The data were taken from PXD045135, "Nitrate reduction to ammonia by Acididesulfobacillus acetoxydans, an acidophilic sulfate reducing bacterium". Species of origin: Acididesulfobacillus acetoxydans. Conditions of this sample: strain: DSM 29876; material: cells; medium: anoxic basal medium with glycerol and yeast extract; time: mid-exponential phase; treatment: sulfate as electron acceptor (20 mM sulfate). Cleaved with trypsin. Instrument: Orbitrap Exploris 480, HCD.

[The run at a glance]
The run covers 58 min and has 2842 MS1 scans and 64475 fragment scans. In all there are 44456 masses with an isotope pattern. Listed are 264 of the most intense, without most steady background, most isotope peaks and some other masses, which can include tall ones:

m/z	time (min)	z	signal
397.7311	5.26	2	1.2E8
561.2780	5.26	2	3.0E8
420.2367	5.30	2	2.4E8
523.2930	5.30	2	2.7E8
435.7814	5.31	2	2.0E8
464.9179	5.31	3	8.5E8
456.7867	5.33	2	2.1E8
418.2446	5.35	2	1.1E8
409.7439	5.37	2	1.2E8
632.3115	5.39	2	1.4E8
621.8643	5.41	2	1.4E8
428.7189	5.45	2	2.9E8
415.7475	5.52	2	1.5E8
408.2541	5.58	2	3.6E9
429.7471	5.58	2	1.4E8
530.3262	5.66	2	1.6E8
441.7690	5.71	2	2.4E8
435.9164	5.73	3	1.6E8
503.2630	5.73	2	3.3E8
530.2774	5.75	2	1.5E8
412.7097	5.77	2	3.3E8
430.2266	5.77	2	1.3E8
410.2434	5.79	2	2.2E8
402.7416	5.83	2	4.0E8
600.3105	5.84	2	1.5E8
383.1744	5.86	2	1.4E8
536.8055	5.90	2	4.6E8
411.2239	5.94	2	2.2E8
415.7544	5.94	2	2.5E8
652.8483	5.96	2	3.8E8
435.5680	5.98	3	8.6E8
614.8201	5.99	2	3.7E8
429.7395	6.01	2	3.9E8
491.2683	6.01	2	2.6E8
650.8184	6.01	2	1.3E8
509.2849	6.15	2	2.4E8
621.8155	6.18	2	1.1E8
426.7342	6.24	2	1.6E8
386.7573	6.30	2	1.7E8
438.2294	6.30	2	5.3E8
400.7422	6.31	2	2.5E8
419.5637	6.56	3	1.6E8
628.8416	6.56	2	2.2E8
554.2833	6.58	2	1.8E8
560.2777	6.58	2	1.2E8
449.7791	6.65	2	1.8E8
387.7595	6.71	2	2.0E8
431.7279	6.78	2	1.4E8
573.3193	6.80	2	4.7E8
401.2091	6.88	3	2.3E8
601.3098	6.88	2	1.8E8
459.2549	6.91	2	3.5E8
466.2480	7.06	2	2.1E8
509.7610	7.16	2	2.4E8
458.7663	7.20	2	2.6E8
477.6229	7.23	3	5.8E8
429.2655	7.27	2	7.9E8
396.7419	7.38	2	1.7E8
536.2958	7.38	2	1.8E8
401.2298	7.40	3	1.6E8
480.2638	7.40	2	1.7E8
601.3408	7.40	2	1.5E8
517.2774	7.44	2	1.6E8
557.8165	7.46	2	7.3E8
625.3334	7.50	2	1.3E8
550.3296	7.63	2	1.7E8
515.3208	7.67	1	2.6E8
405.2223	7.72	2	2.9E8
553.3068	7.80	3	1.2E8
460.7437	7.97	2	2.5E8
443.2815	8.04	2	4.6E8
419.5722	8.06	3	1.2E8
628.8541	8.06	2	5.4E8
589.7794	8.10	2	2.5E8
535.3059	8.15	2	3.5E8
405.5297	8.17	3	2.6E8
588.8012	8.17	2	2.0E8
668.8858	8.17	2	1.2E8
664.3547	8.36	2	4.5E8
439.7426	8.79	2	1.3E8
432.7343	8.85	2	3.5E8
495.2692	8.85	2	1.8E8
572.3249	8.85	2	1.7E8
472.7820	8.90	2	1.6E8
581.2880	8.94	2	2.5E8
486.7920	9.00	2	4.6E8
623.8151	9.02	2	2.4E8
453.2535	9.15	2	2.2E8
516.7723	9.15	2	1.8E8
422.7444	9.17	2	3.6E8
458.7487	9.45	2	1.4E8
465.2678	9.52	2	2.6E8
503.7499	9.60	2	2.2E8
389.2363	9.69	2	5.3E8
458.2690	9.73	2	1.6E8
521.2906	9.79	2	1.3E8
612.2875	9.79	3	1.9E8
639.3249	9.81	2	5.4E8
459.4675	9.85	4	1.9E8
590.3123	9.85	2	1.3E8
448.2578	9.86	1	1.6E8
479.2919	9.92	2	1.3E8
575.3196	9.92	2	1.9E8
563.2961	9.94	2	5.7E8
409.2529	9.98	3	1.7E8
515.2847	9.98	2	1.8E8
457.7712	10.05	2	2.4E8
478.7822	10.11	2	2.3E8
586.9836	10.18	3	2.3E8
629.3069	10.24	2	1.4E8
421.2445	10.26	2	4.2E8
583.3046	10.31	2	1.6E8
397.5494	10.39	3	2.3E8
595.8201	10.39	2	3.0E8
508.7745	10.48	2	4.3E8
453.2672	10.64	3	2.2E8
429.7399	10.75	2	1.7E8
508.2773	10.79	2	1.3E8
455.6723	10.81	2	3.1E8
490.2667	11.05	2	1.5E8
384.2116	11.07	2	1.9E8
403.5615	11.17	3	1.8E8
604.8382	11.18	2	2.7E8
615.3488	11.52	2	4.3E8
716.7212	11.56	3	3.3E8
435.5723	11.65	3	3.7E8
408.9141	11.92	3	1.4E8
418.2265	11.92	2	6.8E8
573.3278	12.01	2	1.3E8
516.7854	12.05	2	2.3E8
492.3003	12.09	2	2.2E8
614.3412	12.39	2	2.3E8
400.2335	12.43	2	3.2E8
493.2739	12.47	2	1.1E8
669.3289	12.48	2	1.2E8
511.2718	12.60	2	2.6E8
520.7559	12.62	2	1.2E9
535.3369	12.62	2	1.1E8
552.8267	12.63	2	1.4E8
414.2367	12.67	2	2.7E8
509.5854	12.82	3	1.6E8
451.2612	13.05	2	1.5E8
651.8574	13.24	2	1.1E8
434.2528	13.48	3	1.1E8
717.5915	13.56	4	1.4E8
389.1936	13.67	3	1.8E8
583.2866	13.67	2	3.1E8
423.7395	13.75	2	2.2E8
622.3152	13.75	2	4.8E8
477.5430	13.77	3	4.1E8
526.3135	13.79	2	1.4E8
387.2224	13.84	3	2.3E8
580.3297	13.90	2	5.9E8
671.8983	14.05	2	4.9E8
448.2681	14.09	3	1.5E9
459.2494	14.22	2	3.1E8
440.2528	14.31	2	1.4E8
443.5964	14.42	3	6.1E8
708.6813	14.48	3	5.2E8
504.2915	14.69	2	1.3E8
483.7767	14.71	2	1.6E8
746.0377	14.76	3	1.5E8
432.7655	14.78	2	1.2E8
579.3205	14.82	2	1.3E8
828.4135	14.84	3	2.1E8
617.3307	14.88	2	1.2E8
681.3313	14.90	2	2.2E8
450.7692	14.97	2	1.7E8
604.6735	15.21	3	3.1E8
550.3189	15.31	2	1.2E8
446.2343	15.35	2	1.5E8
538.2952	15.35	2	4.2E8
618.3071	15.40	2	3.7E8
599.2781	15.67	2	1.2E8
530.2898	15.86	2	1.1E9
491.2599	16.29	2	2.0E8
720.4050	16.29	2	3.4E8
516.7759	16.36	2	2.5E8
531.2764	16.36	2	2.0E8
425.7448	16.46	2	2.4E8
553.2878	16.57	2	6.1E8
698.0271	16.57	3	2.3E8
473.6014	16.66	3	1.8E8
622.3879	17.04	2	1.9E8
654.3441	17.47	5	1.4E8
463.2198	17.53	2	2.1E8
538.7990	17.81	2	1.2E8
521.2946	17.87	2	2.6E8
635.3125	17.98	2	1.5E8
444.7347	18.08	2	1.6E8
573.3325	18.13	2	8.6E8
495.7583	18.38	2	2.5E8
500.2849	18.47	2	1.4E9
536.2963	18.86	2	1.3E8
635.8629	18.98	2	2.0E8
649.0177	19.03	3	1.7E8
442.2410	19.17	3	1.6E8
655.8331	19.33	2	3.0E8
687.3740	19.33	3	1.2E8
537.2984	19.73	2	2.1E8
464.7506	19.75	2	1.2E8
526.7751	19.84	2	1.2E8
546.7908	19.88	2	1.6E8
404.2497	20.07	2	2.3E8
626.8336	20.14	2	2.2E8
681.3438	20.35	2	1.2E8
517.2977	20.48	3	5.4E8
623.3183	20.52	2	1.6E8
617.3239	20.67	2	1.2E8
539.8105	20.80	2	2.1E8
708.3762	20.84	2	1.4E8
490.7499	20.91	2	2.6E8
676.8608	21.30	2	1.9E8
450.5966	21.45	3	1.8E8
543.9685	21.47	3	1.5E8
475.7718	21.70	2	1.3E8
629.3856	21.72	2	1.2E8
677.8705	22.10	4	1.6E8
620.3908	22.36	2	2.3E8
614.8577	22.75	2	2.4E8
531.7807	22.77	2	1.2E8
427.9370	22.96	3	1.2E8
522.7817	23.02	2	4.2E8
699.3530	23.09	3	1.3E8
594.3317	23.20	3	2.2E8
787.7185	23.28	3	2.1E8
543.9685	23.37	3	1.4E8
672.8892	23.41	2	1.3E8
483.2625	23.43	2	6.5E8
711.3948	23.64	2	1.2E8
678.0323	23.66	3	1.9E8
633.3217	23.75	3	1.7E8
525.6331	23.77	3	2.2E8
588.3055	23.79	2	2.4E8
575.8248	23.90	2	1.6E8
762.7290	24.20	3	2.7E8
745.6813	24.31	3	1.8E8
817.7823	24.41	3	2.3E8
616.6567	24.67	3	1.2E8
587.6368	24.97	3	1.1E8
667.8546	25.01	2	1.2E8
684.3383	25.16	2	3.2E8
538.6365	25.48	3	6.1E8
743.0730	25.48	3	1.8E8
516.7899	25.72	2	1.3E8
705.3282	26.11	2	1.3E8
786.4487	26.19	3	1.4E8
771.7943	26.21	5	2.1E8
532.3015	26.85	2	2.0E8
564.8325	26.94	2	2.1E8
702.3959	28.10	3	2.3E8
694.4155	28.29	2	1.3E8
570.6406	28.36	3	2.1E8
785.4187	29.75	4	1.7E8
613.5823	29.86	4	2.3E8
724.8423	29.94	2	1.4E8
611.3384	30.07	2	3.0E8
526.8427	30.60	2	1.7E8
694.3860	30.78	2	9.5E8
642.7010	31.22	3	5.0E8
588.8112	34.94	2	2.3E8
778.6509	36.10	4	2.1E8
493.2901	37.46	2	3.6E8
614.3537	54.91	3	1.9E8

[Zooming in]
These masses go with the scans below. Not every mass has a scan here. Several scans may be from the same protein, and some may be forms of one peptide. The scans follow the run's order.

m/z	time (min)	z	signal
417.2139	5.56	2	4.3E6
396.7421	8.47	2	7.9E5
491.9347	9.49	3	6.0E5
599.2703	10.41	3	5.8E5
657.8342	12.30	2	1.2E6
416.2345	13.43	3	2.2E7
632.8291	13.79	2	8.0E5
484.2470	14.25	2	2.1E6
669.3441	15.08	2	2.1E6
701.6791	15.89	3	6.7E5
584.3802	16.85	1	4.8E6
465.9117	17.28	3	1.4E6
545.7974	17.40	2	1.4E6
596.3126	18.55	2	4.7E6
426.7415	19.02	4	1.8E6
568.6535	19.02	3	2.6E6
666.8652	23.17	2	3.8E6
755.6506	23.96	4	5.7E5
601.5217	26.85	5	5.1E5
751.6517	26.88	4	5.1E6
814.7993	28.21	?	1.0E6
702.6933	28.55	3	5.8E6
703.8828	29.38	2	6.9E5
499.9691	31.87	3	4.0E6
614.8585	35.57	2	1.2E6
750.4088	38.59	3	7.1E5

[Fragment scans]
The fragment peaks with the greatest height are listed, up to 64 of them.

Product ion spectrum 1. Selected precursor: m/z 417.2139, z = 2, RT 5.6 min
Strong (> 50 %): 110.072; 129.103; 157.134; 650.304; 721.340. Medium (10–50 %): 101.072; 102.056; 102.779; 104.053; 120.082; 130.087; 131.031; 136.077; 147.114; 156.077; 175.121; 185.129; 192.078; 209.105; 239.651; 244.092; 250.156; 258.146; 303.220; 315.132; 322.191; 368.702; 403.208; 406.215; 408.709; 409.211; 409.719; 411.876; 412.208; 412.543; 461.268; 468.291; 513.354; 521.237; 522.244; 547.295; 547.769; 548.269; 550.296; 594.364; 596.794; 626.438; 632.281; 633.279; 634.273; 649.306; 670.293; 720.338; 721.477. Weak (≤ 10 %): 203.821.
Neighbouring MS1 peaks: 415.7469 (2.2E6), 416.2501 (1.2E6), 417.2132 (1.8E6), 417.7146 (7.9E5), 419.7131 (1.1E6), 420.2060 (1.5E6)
Annotation: {"y1 +K": 147.114, "y3 +MQ": 406.215, "y4 +D": 521.237, "y5 +Q": 649.306, "y6 +A": 720.338, "b2 +LA": 185.129, "y1-H2O": 129.103, "y1-NH3": 130.087, "y2-NH3": 258.146, "y5-NH3": 632.281, "b6-NH3": 670.293, "a2": 157.134, "precursor-NH3++": 408.709, "internal AQD": 315.132, "imm(Q)": 101.072, "imm(M)": 104.053}
Sequence: LAQDMQK (secure)

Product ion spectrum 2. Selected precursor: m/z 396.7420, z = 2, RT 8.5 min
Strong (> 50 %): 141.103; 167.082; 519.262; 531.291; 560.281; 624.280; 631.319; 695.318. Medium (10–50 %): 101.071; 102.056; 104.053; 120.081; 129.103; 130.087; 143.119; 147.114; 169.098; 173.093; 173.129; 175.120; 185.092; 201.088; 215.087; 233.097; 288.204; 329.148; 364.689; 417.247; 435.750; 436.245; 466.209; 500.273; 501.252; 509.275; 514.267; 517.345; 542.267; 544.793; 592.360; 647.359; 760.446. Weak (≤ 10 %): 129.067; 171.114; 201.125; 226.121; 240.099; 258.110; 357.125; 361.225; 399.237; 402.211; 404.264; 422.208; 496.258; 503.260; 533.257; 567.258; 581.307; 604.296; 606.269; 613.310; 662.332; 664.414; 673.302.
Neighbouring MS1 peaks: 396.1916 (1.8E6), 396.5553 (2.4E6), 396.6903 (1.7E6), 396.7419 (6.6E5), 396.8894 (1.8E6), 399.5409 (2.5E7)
Annotation: {"y1 +R": 175.120, "y2 +L": 288.204, "y5 +TFK": 664.414, "y6++ +G": 361.225, "b2 +AG": 129.067, "a2": 101.071, "imm(F)": 120.081}
Sequence: AGTFKLR (uncertain); alternatively AGFKTIR (outside chance)
More than one peptide fits the precursor and some of the fragments.

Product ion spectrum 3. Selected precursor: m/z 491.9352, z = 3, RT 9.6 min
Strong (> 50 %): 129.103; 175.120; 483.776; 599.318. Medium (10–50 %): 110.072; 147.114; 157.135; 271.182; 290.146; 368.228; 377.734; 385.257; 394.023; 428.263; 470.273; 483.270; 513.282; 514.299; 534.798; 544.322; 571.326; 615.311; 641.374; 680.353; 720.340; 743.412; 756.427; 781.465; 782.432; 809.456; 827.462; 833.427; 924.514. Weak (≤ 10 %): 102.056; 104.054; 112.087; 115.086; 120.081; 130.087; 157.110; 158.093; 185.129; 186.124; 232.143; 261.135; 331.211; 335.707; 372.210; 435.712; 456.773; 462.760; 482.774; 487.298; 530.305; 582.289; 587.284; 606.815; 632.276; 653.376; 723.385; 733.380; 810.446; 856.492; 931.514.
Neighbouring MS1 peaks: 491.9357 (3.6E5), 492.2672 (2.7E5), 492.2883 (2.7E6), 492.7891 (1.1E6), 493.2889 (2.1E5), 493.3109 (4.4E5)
Annotation: {"y1 +K": 147.114, "y6": 720.340, "y7 +L": 833.427, "b5": 513.282, "b6 +K": 641.374, "b7++ +L": 377.734, "b10++ +AQD": 534.798, "y1-H2O": 129.103, "y1-NH3": 130.087, "y5-NH3": 632.276, "imm(E)": 102.056, "imm(M)": 104.054, "imm(R-NH3)": 112.087}
Sequence: RAEGVKLAQDMQK (probable)

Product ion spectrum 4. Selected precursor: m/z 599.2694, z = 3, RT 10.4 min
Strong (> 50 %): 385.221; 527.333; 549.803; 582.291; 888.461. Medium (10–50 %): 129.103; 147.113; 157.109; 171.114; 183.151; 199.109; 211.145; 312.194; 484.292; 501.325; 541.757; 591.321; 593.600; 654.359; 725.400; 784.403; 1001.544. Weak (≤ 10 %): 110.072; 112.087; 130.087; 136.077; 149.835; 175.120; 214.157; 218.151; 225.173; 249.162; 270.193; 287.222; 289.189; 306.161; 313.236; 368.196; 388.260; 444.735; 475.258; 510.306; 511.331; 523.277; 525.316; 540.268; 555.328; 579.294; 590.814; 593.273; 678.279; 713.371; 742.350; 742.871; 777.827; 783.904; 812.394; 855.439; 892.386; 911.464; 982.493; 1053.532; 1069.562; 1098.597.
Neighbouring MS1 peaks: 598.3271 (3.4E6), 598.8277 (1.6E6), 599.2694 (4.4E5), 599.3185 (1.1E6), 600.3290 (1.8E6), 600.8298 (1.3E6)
Annotation: no ion series assigned
Sequence: unidentified

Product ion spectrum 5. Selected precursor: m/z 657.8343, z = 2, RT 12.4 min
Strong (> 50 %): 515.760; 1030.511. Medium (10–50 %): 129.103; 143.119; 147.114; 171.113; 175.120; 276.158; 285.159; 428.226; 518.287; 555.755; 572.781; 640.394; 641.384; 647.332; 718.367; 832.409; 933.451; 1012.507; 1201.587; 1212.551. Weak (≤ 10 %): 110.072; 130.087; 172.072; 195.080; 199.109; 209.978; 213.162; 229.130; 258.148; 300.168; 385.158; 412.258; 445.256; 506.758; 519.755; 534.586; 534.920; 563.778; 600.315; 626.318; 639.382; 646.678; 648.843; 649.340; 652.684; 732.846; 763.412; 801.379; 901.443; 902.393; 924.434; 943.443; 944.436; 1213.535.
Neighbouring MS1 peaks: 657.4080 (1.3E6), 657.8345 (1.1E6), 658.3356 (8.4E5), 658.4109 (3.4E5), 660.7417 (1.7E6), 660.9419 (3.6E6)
Annotation: {"y1 +K": 147.114, "y2 +E": 276.158, "y4 +LE": 518.287, "y5 +E": 647.332, "y6 +A": 718.367, "y7 +N": 832.409, "y8 +T": 933.451, "y9 +P": 1030.511, "y9++": 515.760, "y10++ +N": 572.781, "y11 +G": 1201.587, "b2 +LG": 171.113, "b3 +N": 285.159, "y1-H2O": 129.103, "y1-NH3": 130.087, "y2-H2O": 258.148, "y9-H2O": 1012.507, "y9-H2O++": 506.758, "y10-H2O++": 563.778, "a2": 143.119, "internal GN": 172.072, "internal PT": 199.109, "internal PTNAEL": 626.318}
Sequence: LGNPTNAELEEK (secure)

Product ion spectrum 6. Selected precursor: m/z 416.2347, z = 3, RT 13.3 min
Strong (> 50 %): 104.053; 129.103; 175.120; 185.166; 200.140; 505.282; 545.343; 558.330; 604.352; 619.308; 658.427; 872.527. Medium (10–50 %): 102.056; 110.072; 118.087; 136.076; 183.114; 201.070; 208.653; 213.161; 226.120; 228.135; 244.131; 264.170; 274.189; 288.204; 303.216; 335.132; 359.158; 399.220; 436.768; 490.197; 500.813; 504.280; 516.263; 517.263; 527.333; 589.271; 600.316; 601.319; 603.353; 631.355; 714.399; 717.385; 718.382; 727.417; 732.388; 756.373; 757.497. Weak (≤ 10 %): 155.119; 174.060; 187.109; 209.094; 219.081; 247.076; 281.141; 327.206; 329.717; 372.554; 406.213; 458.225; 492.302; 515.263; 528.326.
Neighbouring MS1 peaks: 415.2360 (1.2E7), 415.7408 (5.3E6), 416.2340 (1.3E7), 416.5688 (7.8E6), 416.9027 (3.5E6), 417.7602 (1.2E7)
Annotation: {"y1 +R": 175.120, "y2 +K": 303.216, "y3++ +L": 208.653, "y4 +E": 545.343, "y5 +L": 658.427, "y5++": 329.717, "y6 +V": 757.497, "y7 +D": 872.527, "y7++": 436.768, "y8++ +K": 500.813, "y9++ +D": 558.330, "y9+++": 372.554, "b2 +MD": 247.076, "b4 +KD": 490.197, "b5 +V": 589.271, "y3-NH3++": 200.140, "y4-H2O": 527.333, "y4-H2O++": 264.170, "y8-NH3++": 492.302, "a2": 219.081, "internal VL-CO": 185.166, "internal VL": 213.161, "internal DK": 244.131, "internal DKD": 359.158, "internal DKDV": 458.225, "imm(E)": 102.056, "imm(M)": 104.053}
Sequence: MDKDVLELKR (secure)

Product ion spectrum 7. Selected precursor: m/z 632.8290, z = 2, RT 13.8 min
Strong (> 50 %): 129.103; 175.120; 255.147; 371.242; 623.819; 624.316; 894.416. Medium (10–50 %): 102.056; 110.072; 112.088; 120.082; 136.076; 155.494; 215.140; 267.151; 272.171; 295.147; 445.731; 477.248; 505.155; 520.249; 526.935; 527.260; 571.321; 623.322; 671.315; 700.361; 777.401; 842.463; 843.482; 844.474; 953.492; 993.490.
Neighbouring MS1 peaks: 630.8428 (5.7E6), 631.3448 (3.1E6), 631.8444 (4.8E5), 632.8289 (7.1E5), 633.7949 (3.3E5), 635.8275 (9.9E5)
Annotation: {"y1 +R": 175.120, "y2 +P": 272.171, "y3 +V": 371.242, "y5 +AE": 571.321, "y6 +E": 700.361, "b2 +FF": 295.147, "b7": 894.416, "b8 +V": 993.490, "y2-NH3": 255.147, "y8-NH3": 953.492, "y8-NH3++": 477.248, "a2": 267.151, "precursor-H2O++": 623.819, "precursor-NH3++": 624.316, "imm(E)": 102.056, "imm(R-NH3)": 112.088, "imm(F)": 120.082}
Sequence: FFNREAEVPR (secure)

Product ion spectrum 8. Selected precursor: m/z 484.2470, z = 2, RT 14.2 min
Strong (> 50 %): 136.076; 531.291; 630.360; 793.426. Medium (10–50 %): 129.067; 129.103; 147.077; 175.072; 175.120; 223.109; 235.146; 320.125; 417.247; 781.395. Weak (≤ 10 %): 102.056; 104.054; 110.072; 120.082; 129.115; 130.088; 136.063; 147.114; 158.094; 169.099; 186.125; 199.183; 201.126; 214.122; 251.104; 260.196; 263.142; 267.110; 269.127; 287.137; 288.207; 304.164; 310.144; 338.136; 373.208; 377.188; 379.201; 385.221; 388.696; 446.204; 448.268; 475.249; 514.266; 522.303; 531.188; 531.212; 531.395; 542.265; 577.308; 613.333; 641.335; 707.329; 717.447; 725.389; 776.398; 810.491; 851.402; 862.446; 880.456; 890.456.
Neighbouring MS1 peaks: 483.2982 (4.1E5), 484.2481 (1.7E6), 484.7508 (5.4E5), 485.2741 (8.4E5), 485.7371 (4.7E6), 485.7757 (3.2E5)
Annotation: {"y1 +R": 175.120, "y2 +E": 304.164, "y3 +L": 417.247, "y4 +N": 531.291, "y5 +V": 630.360, "y6 +Y": 793.426, "y7 +S": 880.456, "b2 +SS": 175.072, "b3 +Y": 338.136, "y1-NH3": 158.094, "y2-NH3": 287.137, "y4-NH3": 514.266, "y5-NH3": 613.333, "y6-NH3": 776.398, "y7-H2O": 862.446, "b3-H2O": 320.125, "a2": 147.077, "a3": 310.144, "internal VN-CO": 186.125, "internal VN": 214.122, "internal SY-CO": 223.109, "internal YV-CO": 235.146, "internal SY": 251.104, "internal YV": 263.142, "imm(E)": 102.056, "imm(R)": 129.115, "imm(Y)": 136.076}
Sequence: SSYVNLER (secure)

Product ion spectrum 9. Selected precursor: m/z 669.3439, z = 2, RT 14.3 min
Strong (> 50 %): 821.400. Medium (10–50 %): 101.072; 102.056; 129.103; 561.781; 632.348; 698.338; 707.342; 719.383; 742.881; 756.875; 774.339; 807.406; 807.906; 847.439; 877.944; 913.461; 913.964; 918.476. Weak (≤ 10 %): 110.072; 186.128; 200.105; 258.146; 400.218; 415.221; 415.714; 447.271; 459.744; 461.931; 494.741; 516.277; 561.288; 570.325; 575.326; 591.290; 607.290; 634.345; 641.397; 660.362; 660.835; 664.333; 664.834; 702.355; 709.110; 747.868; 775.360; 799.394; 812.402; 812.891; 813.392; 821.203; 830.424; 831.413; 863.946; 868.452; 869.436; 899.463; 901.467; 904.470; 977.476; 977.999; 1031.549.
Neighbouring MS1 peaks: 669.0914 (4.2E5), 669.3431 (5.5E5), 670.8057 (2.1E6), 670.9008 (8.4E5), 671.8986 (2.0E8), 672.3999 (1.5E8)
Annotation: {"b5": 575.326, "b6 +G": 632.348, "b7 +S": 719.383, "b9 +NA": 904.470, "y1-H2O": 129.103, "b7-NH3": 702.355, "a1": 101.072, "precursor-NH3++": 660.835, "imm(E)": 102.056}
Sequence: QIYAVGSNAESAK (probable)
Apparently also in the isolation window: NGRTETDGRPELSVEIAQSGQSGRK, charge 4, m/z 668.84; its peaks: y4 447.271, b7 774.339, y8 847.439, y9 918.476

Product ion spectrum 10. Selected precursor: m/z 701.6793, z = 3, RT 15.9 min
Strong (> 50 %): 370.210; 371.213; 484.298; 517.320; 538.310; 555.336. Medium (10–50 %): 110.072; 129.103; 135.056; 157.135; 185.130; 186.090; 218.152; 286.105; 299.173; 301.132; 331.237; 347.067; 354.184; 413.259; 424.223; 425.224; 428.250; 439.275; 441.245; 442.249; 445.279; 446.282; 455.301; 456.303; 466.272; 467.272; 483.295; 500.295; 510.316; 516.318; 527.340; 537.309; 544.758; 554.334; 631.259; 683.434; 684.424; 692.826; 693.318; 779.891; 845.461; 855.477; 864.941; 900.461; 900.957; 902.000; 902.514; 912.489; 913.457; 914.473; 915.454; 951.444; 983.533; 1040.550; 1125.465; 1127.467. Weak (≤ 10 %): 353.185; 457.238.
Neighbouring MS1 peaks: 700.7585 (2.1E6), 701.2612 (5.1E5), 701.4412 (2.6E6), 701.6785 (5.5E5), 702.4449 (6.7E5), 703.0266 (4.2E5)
Annotation: {"y2 +AK": 218.152, "y8": 855.477, "y9 +G": 912.489, "y10 +A": 983.533, "y11 +G": 1040.550, "y16++": 779.891, "y18++ +GL": 864.941, "y19++ +A": 900.461, "y1-H2O": 129.103, "y5-H2O": 554.334, "y5-NH3": 555.336, "b3-H2O": 286.105, "y19++ M+1": 900.957}
Sequence: SSEAGLNEAGFGAGPGETRPAK (probable)

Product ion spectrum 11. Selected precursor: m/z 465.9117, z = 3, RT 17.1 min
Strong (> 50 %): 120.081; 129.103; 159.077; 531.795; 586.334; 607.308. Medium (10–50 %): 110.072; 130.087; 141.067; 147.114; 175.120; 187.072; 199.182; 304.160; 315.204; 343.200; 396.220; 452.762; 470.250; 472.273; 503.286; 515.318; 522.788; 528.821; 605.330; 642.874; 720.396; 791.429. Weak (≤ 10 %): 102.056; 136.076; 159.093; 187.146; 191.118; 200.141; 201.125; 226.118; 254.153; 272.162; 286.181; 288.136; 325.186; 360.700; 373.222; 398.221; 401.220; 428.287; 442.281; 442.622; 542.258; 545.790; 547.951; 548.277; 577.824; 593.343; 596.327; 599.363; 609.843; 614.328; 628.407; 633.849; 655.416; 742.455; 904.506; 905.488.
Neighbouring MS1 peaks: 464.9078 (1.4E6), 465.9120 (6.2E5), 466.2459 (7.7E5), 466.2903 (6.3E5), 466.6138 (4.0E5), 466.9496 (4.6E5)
Annotation: {"y1 +R": 175.120, "y4 +GTH": 470.250, "y5 +H": 607.308, "y5++": 304.160, "y6 +I": 720.396, "y6++": 360.700, "y7 +A": 791.429, "y7++": 396.220, "y8 +L": 904.506, "y8++": 452.762, "y9++ +T": 503.286, "y10++ +G": 531.795, "y11++ +F": 605.330, "b2 +DA": 187.072, "y10-H2O++": 522.788, "y11-H2O++": 596.327, "a2": 159.077, "internal GTL-H2O": 254.153, "internal GTL": 272.162, "internal GTLA": 343.200, "imm(H)": 110.072, "imm(F)": 120.081}
Sequence: DAFGTLAIHGTHR (secure)
Apparently also in the isolation window: AKDKVLNISIPAK, charge 3, m/z 466.29; its peaks: y1 147.114, b2 200.141, y3 315.204, y4 428.287, y5 515.318, y6 628.407, b6 655.416, y7 742.455

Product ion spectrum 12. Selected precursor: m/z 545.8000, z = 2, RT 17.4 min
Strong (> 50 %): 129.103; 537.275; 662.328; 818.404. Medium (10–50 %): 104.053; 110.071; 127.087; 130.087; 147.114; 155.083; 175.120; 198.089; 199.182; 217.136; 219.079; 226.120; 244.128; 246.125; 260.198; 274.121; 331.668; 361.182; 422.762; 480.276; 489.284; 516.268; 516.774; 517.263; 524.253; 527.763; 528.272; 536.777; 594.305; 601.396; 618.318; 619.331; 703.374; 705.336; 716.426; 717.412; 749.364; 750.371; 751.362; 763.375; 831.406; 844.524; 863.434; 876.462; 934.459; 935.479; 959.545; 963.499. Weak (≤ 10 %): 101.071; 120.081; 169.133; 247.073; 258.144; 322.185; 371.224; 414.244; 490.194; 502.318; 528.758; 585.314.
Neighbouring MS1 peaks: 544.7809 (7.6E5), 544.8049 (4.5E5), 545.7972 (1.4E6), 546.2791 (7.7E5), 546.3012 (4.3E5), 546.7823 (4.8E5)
Against scan 6, this peptide measures about 156.10 Da lighter. The peaks in common include that scan's b2 and b4. Shifted by that mass, divided by the ion's charge: scan 6's y2 to 147.114 (y1 here), y5 to 502.318 (y4 here), y6 to 601.396 (y5 here), y7 to 716.426 (y6 here), y8++ to 422.762 (y7++ here).
Annotation: {"y1 +K": 147.114, "y2 +L": 260.198, "y4 +LE": 502.318, "y5 +V": 601.396, "y6 +D": 716.426, "y7 +K": 844.524, "y7++": 422.762, "y8 +D": 959.545, "y8++": 480.276, "b2 +MD": 247.073, "b4 +KD": 490.194, "b7 +VLE": 831.406, "y1-H2O": 129.103, "y1-NH3": 130.087, "y3-H2O": 371.224, "y7-NH3++": 414.244, "a2": 219.079, "precursor-NH3++": 537.275, "imm(M)": 104.053}
Sequence: MDKDVLELK (secure)
Apparently also in the isolation window: QSLTPENFR, charge 2, m/z 546.28; its peaks: y1 175.120, y5 662.328, y6 763.375, y7 876.462, y8 963.499

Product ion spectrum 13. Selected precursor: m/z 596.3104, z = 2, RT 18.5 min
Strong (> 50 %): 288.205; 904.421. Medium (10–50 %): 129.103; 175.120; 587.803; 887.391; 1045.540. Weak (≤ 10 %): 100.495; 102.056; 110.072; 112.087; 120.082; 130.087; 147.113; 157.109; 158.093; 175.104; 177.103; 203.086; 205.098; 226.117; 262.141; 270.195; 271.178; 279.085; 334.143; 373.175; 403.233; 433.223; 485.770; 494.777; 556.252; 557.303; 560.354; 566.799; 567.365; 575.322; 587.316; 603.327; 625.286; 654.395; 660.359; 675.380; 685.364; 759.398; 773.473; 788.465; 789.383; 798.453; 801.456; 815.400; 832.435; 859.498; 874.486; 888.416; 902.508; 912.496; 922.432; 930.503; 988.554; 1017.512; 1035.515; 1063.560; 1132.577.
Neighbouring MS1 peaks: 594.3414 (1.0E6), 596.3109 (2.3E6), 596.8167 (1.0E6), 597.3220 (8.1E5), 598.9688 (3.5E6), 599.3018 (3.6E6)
Annotation: {"y1 +R": 175.120, "y2 +L": 288.205, "y3 +D": 403.233, "y7": 759.398, "y9 +FE": 1035.515, "b3 +RFE": 433.223, "b5 +GI": 603.327, "b8 +GED": 904.421, "b9 +L": 1017.512, "y1-H2O": 157.109, "y1-NH3": 158.093, "y2-NH3": 271.178, "b8-NH3": 887.391, "precursor-NH3++": 587.803, "internal FEG": 334.143, "imm(E)": 102.056, "imm(R-NH3)": 112.087, "imm(F)": 120.082}
Sequence: RFEGIGEDLR (secure)
Apparently also in the isolation window: RLPTVSFEDK, charge 2, m/z 596.32; its peaks: y1 147.113, y2 262.141, b2 270.195, b5 567.365, y5 625.286, b6 654.395, b9 1045.540

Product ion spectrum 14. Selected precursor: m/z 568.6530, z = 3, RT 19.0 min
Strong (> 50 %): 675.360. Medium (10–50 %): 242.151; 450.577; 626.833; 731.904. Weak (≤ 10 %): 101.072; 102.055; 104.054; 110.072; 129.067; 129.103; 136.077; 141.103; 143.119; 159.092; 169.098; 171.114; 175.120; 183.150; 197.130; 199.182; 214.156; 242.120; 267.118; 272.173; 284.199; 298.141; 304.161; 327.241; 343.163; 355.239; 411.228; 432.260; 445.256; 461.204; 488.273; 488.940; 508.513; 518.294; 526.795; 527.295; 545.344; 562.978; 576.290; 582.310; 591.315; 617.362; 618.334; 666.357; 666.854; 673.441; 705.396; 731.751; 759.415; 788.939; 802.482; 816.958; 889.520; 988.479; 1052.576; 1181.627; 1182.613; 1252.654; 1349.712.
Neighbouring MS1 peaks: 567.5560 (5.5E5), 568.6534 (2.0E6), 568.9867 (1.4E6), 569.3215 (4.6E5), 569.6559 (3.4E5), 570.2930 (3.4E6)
Annotation: {"y1 +R": 175.120, "y2 +E": 304.161, "y3 +K": 432.260, "y4 +L": 545.344, "y5 +K": 673.441, "y6 +E": 802.482, "y7 +S": 889.520, "y7++": 445.256, "y8 +Y": 1052.576, "y8++": 526.795, "y9 +E": 1181.627, "y9++": 591.315, "y10 +A": 1252.654, "y10++": 626.833, "y11 +P": 1349.712, "y11++": 675.360, "y12++ +L": 731.904, "y12+++": 488.273, "y14++ +GI": 816.958, "b2 +AG": 129.067, "b3 +I": 242.151, "b4 +L": 355.239, "y9-H2O++": 582.310, "y11-H2O++": 666.357, "y11-NH3++": 666.854, "a2": 101.072, "a3": 214.156, "a4": 327.241, "precursor-NH3+++": 562.978, "internal PA-CO": 141.103, "internal GI-CO": 143.119, "internal PA": 169.098, "internal GI": 171.114, "internal GIL": 284.199, "internal PAE": 298.141, "internal LPAE": 411.228, "internal PAEY": 461.204, "imm(E)": 102.055, "imm(Y)": 136.077, "y8++ M+1": 527.295}
Sequence: AGILPAEYSEKLKER (secure)

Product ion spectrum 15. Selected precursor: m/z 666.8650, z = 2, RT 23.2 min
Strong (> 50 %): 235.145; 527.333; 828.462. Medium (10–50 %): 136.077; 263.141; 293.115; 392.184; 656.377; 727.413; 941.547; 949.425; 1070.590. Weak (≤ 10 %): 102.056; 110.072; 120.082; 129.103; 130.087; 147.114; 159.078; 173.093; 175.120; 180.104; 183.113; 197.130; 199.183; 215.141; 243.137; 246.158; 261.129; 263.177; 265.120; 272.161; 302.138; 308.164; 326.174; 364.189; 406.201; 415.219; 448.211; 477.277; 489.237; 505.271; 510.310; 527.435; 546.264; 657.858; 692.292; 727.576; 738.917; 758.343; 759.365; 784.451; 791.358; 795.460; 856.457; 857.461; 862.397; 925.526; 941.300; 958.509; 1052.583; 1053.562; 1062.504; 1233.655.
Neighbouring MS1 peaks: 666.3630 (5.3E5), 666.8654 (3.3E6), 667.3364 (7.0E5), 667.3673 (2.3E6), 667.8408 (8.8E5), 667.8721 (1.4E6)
Annotation: {"y1 +R": 175.120, "y2 +A": 246.158, "y5 +PAL": 527.333, "y6 +E": 656.377, "y7 +A": 727.413, "y8 +T": 828.462, "y9 +I": 941.547, "y10 +E": 1070.590, "y11 +Y": 1233.655, "b2 +VY": 263.141, "b3 +E": 392.184, "b4 +I": 505.271, "y5-NH3": 510.310, "y10-H2O": 1052.583, "y10-NH3": 1053.562, "a2": 235.145, "a3": 364.189, "a4": 477.277, "precursor-H2O++": 657.858, "internal TA": 173.093, "internal IT-H2O": 197.130, "internal IT": 215.141, "internal EI": 243.137, "internal YE-CO": 265.120, "internal YE": 293.115, "internal TAE": 302.138, "internal YEI": 406.201, "internal EITA": 415.219, "imm(E)": 102.056, "imm(Y)": 136.077}
Sequence: VYEITAEPALAR (secure)
Apparently also in the isolation window: SALLSAVTDDEGR, charge 2, m/z 667.34; its peaks: b2 159.078, b3 272.161, y6 692.292, y7 791.358, y8 862.397, y9 949.425

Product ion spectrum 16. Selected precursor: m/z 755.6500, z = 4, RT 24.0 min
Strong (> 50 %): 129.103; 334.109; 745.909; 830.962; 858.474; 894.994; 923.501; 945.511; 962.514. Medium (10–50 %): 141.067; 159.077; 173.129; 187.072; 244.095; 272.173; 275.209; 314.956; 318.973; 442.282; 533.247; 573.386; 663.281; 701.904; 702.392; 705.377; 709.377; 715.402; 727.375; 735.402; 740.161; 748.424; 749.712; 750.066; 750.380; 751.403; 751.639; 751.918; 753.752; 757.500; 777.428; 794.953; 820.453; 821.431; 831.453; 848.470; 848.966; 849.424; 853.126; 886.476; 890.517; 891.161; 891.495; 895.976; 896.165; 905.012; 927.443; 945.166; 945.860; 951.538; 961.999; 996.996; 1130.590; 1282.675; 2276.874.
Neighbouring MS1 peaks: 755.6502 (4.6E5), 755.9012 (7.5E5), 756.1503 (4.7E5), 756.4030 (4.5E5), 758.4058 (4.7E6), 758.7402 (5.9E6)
Annotation: {"y2 +KK": 275.209, "y14++": 702.392, "y15++ +S": 745.909, "y17++ +GL": 830.962, "y18++ +Q": 894.994, "y19++ +G": 923.501, "y23+++": 735.402, "y1-H2O": 129.103, "y18-NH3++": 886.476, "precursor-NH3++++": 751.403}
Sequence: KTPGVDMSTGSLGQGLSAANGM(+15.99)ALAGKLDKK (uncertain)

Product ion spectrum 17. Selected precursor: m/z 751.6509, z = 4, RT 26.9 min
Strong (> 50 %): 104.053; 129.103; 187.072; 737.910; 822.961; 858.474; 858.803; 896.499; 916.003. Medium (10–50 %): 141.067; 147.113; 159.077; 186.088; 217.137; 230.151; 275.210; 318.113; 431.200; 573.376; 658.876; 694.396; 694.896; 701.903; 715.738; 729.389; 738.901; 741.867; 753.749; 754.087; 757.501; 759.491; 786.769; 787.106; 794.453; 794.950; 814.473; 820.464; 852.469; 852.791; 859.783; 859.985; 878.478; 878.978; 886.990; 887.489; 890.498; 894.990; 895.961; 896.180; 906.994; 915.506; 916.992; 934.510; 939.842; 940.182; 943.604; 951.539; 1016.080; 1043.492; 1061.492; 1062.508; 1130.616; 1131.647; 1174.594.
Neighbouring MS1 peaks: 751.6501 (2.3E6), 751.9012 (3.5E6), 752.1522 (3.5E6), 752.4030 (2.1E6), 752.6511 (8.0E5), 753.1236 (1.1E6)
Annotation: {"y1 +K": 147.113, "y2 +K": 275.210, "y9": 943.604, "y13++": 658.876, "y14++ +A": 694.396, "y15++ +S": 737.910, "y16++ +L": 794.453, "y17++ +G": 822.961, "y18++ +Q": 886.990, "y19++ +G": 915.506, "b2 +KT": 230.151, "b11": 1061.492, "b12 +L": 1174.594, "y1-H2O": 129.103, "y15-NH3++": 729.389, "y18-NH3++": 878.478, "y19-NH3++": 906.994, "b11-H2O": 1043.492, "imm(M)": 104.053, "y14++ M+1": 694.896, "y16++ M+1": 794.950, "y18-NH3++ M+1": 878.978, "y18++ M+1": 887.489, "y19++ M+1": 916.003}
Sequence: KTPGVDMSTGSLGQGLSAANGMALAGKLDKK (probable)

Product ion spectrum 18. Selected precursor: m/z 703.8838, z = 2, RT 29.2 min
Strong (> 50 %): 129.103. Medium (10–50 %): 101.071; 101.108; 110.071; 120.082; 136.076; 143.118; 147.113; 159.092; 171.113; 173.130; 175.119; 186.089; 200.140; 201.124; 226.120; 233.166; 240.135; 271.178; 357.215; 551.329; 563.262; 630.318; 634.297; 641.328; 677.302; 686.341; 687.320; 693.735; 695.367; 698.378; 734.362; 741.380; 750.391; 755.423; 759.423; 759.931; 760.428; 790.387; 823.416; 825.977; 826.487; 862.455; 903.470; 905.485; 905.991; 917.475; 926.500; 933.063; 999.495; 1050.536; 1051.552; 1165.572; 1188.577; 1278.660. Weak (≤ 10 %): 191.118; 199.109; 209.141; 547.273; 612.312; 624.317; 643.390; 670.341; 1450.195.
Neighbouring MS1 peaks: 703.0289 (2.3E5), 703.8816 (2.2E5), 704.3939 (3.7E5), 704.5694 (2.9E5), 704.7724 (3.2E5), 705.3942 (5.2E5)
Annotation: {"y1 +R": 175.119, "y5": 677.302, "y6 +L": 790.387, "y7 +L": 903.470, "y8 +F": 1050.536, "y9 +D": 1165.572, "y10 +L": 1278.660, "b3 +KLD": 357.215, "a1": 101.108, "precursor-NH3++": 695.367, "imm(Q)": 101.071, "imm(F)": 120.082}
Sequence: KLDFLLQEMNR (secure)

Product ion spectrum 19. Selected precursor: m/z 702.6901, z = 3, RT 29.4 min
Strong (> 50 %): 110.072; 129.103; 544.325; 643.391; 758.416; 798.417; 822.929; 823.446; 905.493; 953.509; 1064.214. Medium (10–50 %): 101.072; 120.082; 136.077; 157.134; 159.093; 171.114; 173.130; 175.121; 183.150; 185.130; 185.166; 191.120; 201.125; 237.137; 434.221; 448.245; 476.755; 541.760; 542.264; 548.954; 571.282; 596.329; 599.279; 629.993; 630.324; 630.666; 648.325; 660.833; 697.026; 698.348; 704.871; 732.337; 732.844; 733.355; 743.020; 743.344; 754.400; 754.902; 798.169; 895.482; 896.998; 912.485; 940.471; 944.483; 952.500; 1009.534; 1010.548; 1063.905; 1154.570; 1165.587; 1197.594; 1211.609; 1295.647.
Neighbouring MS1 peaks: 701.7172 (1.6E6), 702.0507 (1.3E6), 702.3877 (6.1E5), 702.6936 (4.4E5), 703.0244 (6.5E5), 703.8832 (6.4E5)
Annotation: {"y1 +R": 175.121, "y5": 544.325, "y6 +V": 643.391, "y7 +D": 758.416, "y8 +H": 895.482, "y8++": 448.245, "y9 +G": 952.500, "y9++": 476.755, "y12 +EVD": 1295.647, "y12++": 648.325, "y13++ +I": 704.871, "y14++ +V": 754.400, "y15++ +H": 822.929, "y17++ +GW": 944.483, "y17+++": 629.993, "b5": 599.279, "b6 +V": 698.348, "b8 +IE": 940.471, "b10 +VD": 1154.570, "b11 +G": 1211.609, "b13++ +HD": 732.337, "a2": 191.120, "a5": 571.282, "a8": 912.485, "precursor-NH3+++": 697.026, "internal AL-CO": 157.134, "internal AL": 185.130, "internal HV": 237.137, "imm(Q)": 101.072, "imm(H)": 110.072, "imm(F)": 120.082, "imm(W)": 159.093, "y17+++ M+1": 630.324, "b13++ M+1": 732.844, "y14++ M+1": 754.902}
Sequence: AFGWHVIEVDGHDVGALQR (secure)

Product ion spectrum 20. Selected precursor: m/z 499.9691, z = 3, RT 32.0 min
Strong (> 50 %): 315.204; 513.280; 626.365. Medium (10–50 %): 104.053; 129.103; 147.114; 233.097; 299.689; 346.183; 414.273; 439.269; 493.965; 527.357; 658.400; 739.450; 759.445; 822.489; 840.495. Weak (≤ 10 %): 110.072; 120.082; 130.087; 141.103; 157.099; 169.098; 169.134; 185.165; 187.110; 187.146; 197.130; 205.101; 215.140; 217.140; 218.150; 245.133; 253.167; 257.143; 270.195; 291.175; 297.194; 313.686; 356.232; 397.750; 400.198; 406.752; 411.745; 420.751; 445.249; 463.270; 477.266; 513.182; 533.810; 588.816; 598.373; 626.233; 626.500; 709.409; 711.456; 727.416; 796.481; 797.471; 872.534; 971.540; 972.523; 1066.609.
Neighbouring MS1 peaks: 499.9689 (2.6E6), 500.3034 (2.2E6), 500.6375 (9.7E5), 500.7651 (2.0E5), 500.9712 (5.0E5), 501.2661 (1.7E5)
Annotation: {"y1 +K": 147.114, "y2 +A": 218.150, "y3 +P": 315.204, "y4 +V": 414.273, "y5 +L": 527.357, "y6 +M": 658.400, "y7 +T": 759.445, "y8 +L": 872.534, "b2 +LR": 270.195, "b4 +QD": 513.280, "b4++": 257.143, "b5 +I": 626.365, "b5++": 313.686, "b6 +L": 739.450, "b7 +T": 840.495, "b7++": 420.751, "b8 +M": 971.540, "y1-H2O": 129.103, "y1-NH3": 130.087, "y3-H2O": 297.194, "b2-NH3": 253.167, "b7-H2O": 822.489, "b7-H2O++": 411.745, "b8-H2O++": 477.266, "b9-H2O": 1066.609, "b9-H2O++": 533.810, "a5": 598.373, "a6": 711.456, "precursor-H2O+++": 493.965, "internal PA-CO": 141.103, "internal PA": 169.098, "internal VP-CO": 169.134, "internal LT-CO": 187.146, "internal VP": 197.130, "internal TM-CO": 205.101, "internal LT": 215.140, "internal ML-CO": 217.140, "internal TM": 233.097, "internal ML": 245.133, "internal LTM": 346.183, "internal RQD": 400.198, "internal TMLV": 445.249, "imm(M)": 104.053}
Sequence: LRQDILTMLVPAK (secure)

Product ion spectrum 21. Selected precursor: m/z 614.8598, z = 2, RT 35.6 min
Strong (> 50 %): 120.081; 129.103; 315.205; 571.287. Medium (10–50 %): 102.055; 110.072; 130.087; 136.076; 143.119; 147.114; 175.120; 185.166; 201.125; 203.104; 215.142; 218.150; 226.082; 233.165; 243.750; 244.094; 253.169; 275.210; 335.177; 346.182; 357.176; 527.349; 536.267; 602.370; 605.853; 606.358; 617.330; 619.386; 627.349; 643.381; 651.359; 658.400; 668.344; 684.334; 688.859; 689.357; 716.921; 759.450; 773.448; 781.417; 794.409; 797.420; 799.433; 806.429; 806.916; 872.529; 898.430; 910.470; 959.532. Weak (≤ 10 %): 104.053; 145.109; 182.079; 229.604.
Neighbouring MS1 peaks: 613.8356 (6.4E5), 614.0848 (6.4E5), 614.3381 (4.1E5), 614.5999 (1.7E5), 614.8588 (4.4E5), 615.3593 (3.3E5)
Compared with scan 20, this peptide measures about 269.18 Da lighter. The peaks in common include that scan's y1, y2, y3, y5, y6, y7 and y8. Moved by the same mass: that scan's b4 to 244.094 (b2 here), b5 to 357.176 (b3 here).
Annotation: {"y1 +K": 147.114, "y2 +A": 218.150, "y3 +P": 315.205, "y5 +LV": 527.349, "y6 +M": 658.400, "y7 +T": 759.450, "y8 +L": 872.529, "b2 +QD": 244.094, "b3 +I": 357.176, "y1-H2O": 129.103, "y1-NH3": 130.087, "y2-NH3": 201.125, "b2-H2O": 226.082, "b6-H2O": 684.334, "b7-H2O": 797.420, "precursor-H2O++": 605.853, "internal LTM": 346.182, "imm(M)": 104.053, "precursor-H2O++ M+1": 606.358}
Sequence: QDILTMLVPAK (secure)

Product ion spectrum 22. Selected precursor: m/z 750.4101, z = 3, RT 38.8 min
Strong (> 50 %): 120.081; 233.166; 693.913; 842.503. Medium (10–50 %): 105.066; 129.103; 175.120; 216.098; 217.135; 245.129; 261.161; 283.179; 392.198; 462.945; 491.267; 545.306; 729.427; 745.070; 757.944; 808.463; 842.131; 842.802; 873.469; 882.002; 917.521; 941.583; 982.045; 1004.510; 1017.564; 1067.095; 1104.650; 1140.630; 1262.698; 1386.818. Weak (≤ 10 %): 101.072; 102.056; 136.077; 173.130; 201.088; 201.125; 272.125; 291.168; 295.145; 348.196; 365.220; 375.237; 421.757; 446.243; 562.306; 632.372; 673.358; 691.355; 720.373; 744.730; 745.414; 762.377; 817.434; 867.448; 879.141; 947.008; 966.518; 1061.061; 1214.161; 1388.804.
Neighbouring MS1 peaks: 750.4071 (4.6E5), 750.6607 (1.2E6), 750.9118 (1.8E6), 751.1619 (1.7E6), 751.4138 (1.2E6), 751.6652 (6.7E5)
Annotation: {"y3 +GSK": 291.168, "y9": 1017.564, "y15++": 873.469, "y16++ +F": 947.008, "y17++ +D": 1004.510, "y18++ +L": 1061.061, "y1-H2O": 129.103, "precursor-NH3+++": 744.730, "imm(Q)": 101.072, "imm(E)": 102.056, "imm(F)": 120.081, "precursor-NH3+++ M+1": 745.070}
Sequence: KLDFLLQEMNREINTIGSK (probable)
Apparently also in the isolation window: FLSQPFFVAEAFTGAPGKYVPLKESIR, charge 4, m/z 750.66; its peaks: y1 175.120, b2 261.161, b3 348.196, y3 375.237, y5 632.372, b6 720.373, b7 867.448, y8 941.583, b8 966.518, y9 1104.650, y12 1386.818

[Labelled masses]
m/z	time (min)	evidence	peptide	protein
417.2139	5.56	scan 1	LAQDMQK	UPF0701 protein YloC (A0A8S0Y4B4)
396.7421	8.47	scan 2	AGTFKLR (only a guess)	-
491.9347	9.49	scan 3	RAEGVKLAQDMQK	UPF0701 protein YloC (A0A8S0Y4B4)
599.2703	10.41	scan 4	not assigned	-
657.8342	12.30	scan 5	LGNPTNAELEEK	L-methionine gamma-lyase (A0A8S0VW61)
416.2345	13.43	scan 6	MDKDVLELKR	1-deoxy-D-xylulose-5-phosphate synthase (A0A8S0WKY8)
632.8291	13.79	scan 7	FFNREAEVPR	nagB
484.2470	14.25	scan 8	SSYVNLER	Riboflavin synthase (A0A8S0VXE9)
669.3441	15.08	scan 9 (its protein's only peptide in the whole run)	QIYAVGSNAESAK	Branched-chain amino acid transport system / permease component (A0A8S0VWW6) (rests on one peptide)
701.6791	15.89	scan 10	SSEAGLNEAGFGAGPGETRPAK	Riboflavin synthase (A0A8S0VXE9)
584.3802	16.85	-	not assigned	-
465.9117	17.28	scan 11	DAFGTLAIHGTHR	L-methionine gamma-lyase (A0A8S0VW61)
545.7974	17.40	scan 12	MDKDVLELK	1-deoxy-D-xylulose-5-phosphate synthase (A0A8S0WKY8)
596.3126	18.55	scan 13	RFEGIGEDLR	UPF0701 protein YloC (A0A8S0Y4B4)
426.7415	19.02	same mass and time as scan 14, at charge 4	AGILPAEYSEKLKER	UPF0701 protein YloC (A0A8S0Y4B4)
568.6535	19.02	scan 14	AGILPAEYSEKLKER	UPF0701 protein YloC (A0A8S0Y4B4)
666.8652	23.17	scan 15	VYEITAEPALAR	Riboflavin synthase (A0A8S0VXE9)
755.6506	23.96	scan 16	KTPGVDMSTGSLGQGLSAANGM(+15.99)ALAGKLDKK (uncertain)	1-deoxy-D-xylulose-5-phosphate synthase (A0A8S0WKY8), if the peptide is right
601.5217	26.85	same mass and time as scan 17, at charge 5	KTPGVDMSTGSLGQGLSAANGMALAGKLDKK	1-deoxy-D-xylulose-5-phosphate synthase (A0A8S0WKY8)
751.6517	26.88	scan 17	KTPGVDMSTGSLGQGLSAANGMALAGKLDKK	1-deoxy-D-xylulose-5-phosphate synthase (A0A8S0WKY8)
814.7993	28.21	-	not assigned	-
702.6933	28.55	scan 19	AFGWHVIEVDGHDVGALQR	1-deoxy-D-xylulose-5-phosphate synthase (A0A8S0WKY8)
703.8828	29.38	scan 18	KLDFLLQEMNR	UPF0701 protein YloC (A0A8S0Y4B4)
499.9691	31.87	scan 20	LRQDILTMLVPAK	1-deoxy-D-xylulose-5-phosphate synthase (A0A8S0WKY8)
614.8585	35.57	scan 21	QDILTMLVPAK	1-deoxy-D-xylulose-5-phosphate synthase (A0A8S0WKY8)
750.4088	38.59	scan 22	KLDFLLQEMNREINTIGSK	UPF0701 protein YloC (A0A8S0Y4B4)

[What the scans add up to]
- Scans 1, 3, 13, 14, 18 and 22: 6 peptides of UPF0701 protein YloC (DEACI_0135, A0A8S0Y4B4). These scans cover residues 149-171, 177-191 and 246-264 of its 292 residues.
- Scans 5 and 11: 2 peptides of L-methionine gamma-lyase (DEACI_1066, A0A8S0VW61). These scans cover residues 7-19 and 60-71 of its 398 residues.
- Scans 6, 12, 17, 19, 20 and 21: 6 peptides of 1-deoxy-D-xylulose-5-phosphate synthase (DEACI_0331, A0A8S0WKY8). These scans cover residues 1-10, 15-27, 108-138 and 201-219 of its 278 residues. Scan 16 may belong here too.
- Scans 8, 10 and 15: 3 peptides of Riboflavin synthase (DEACI_2502, A0A8S0VXE9). These scans cover residues 78-85, 119-130 and 206-227 of its 240 residues.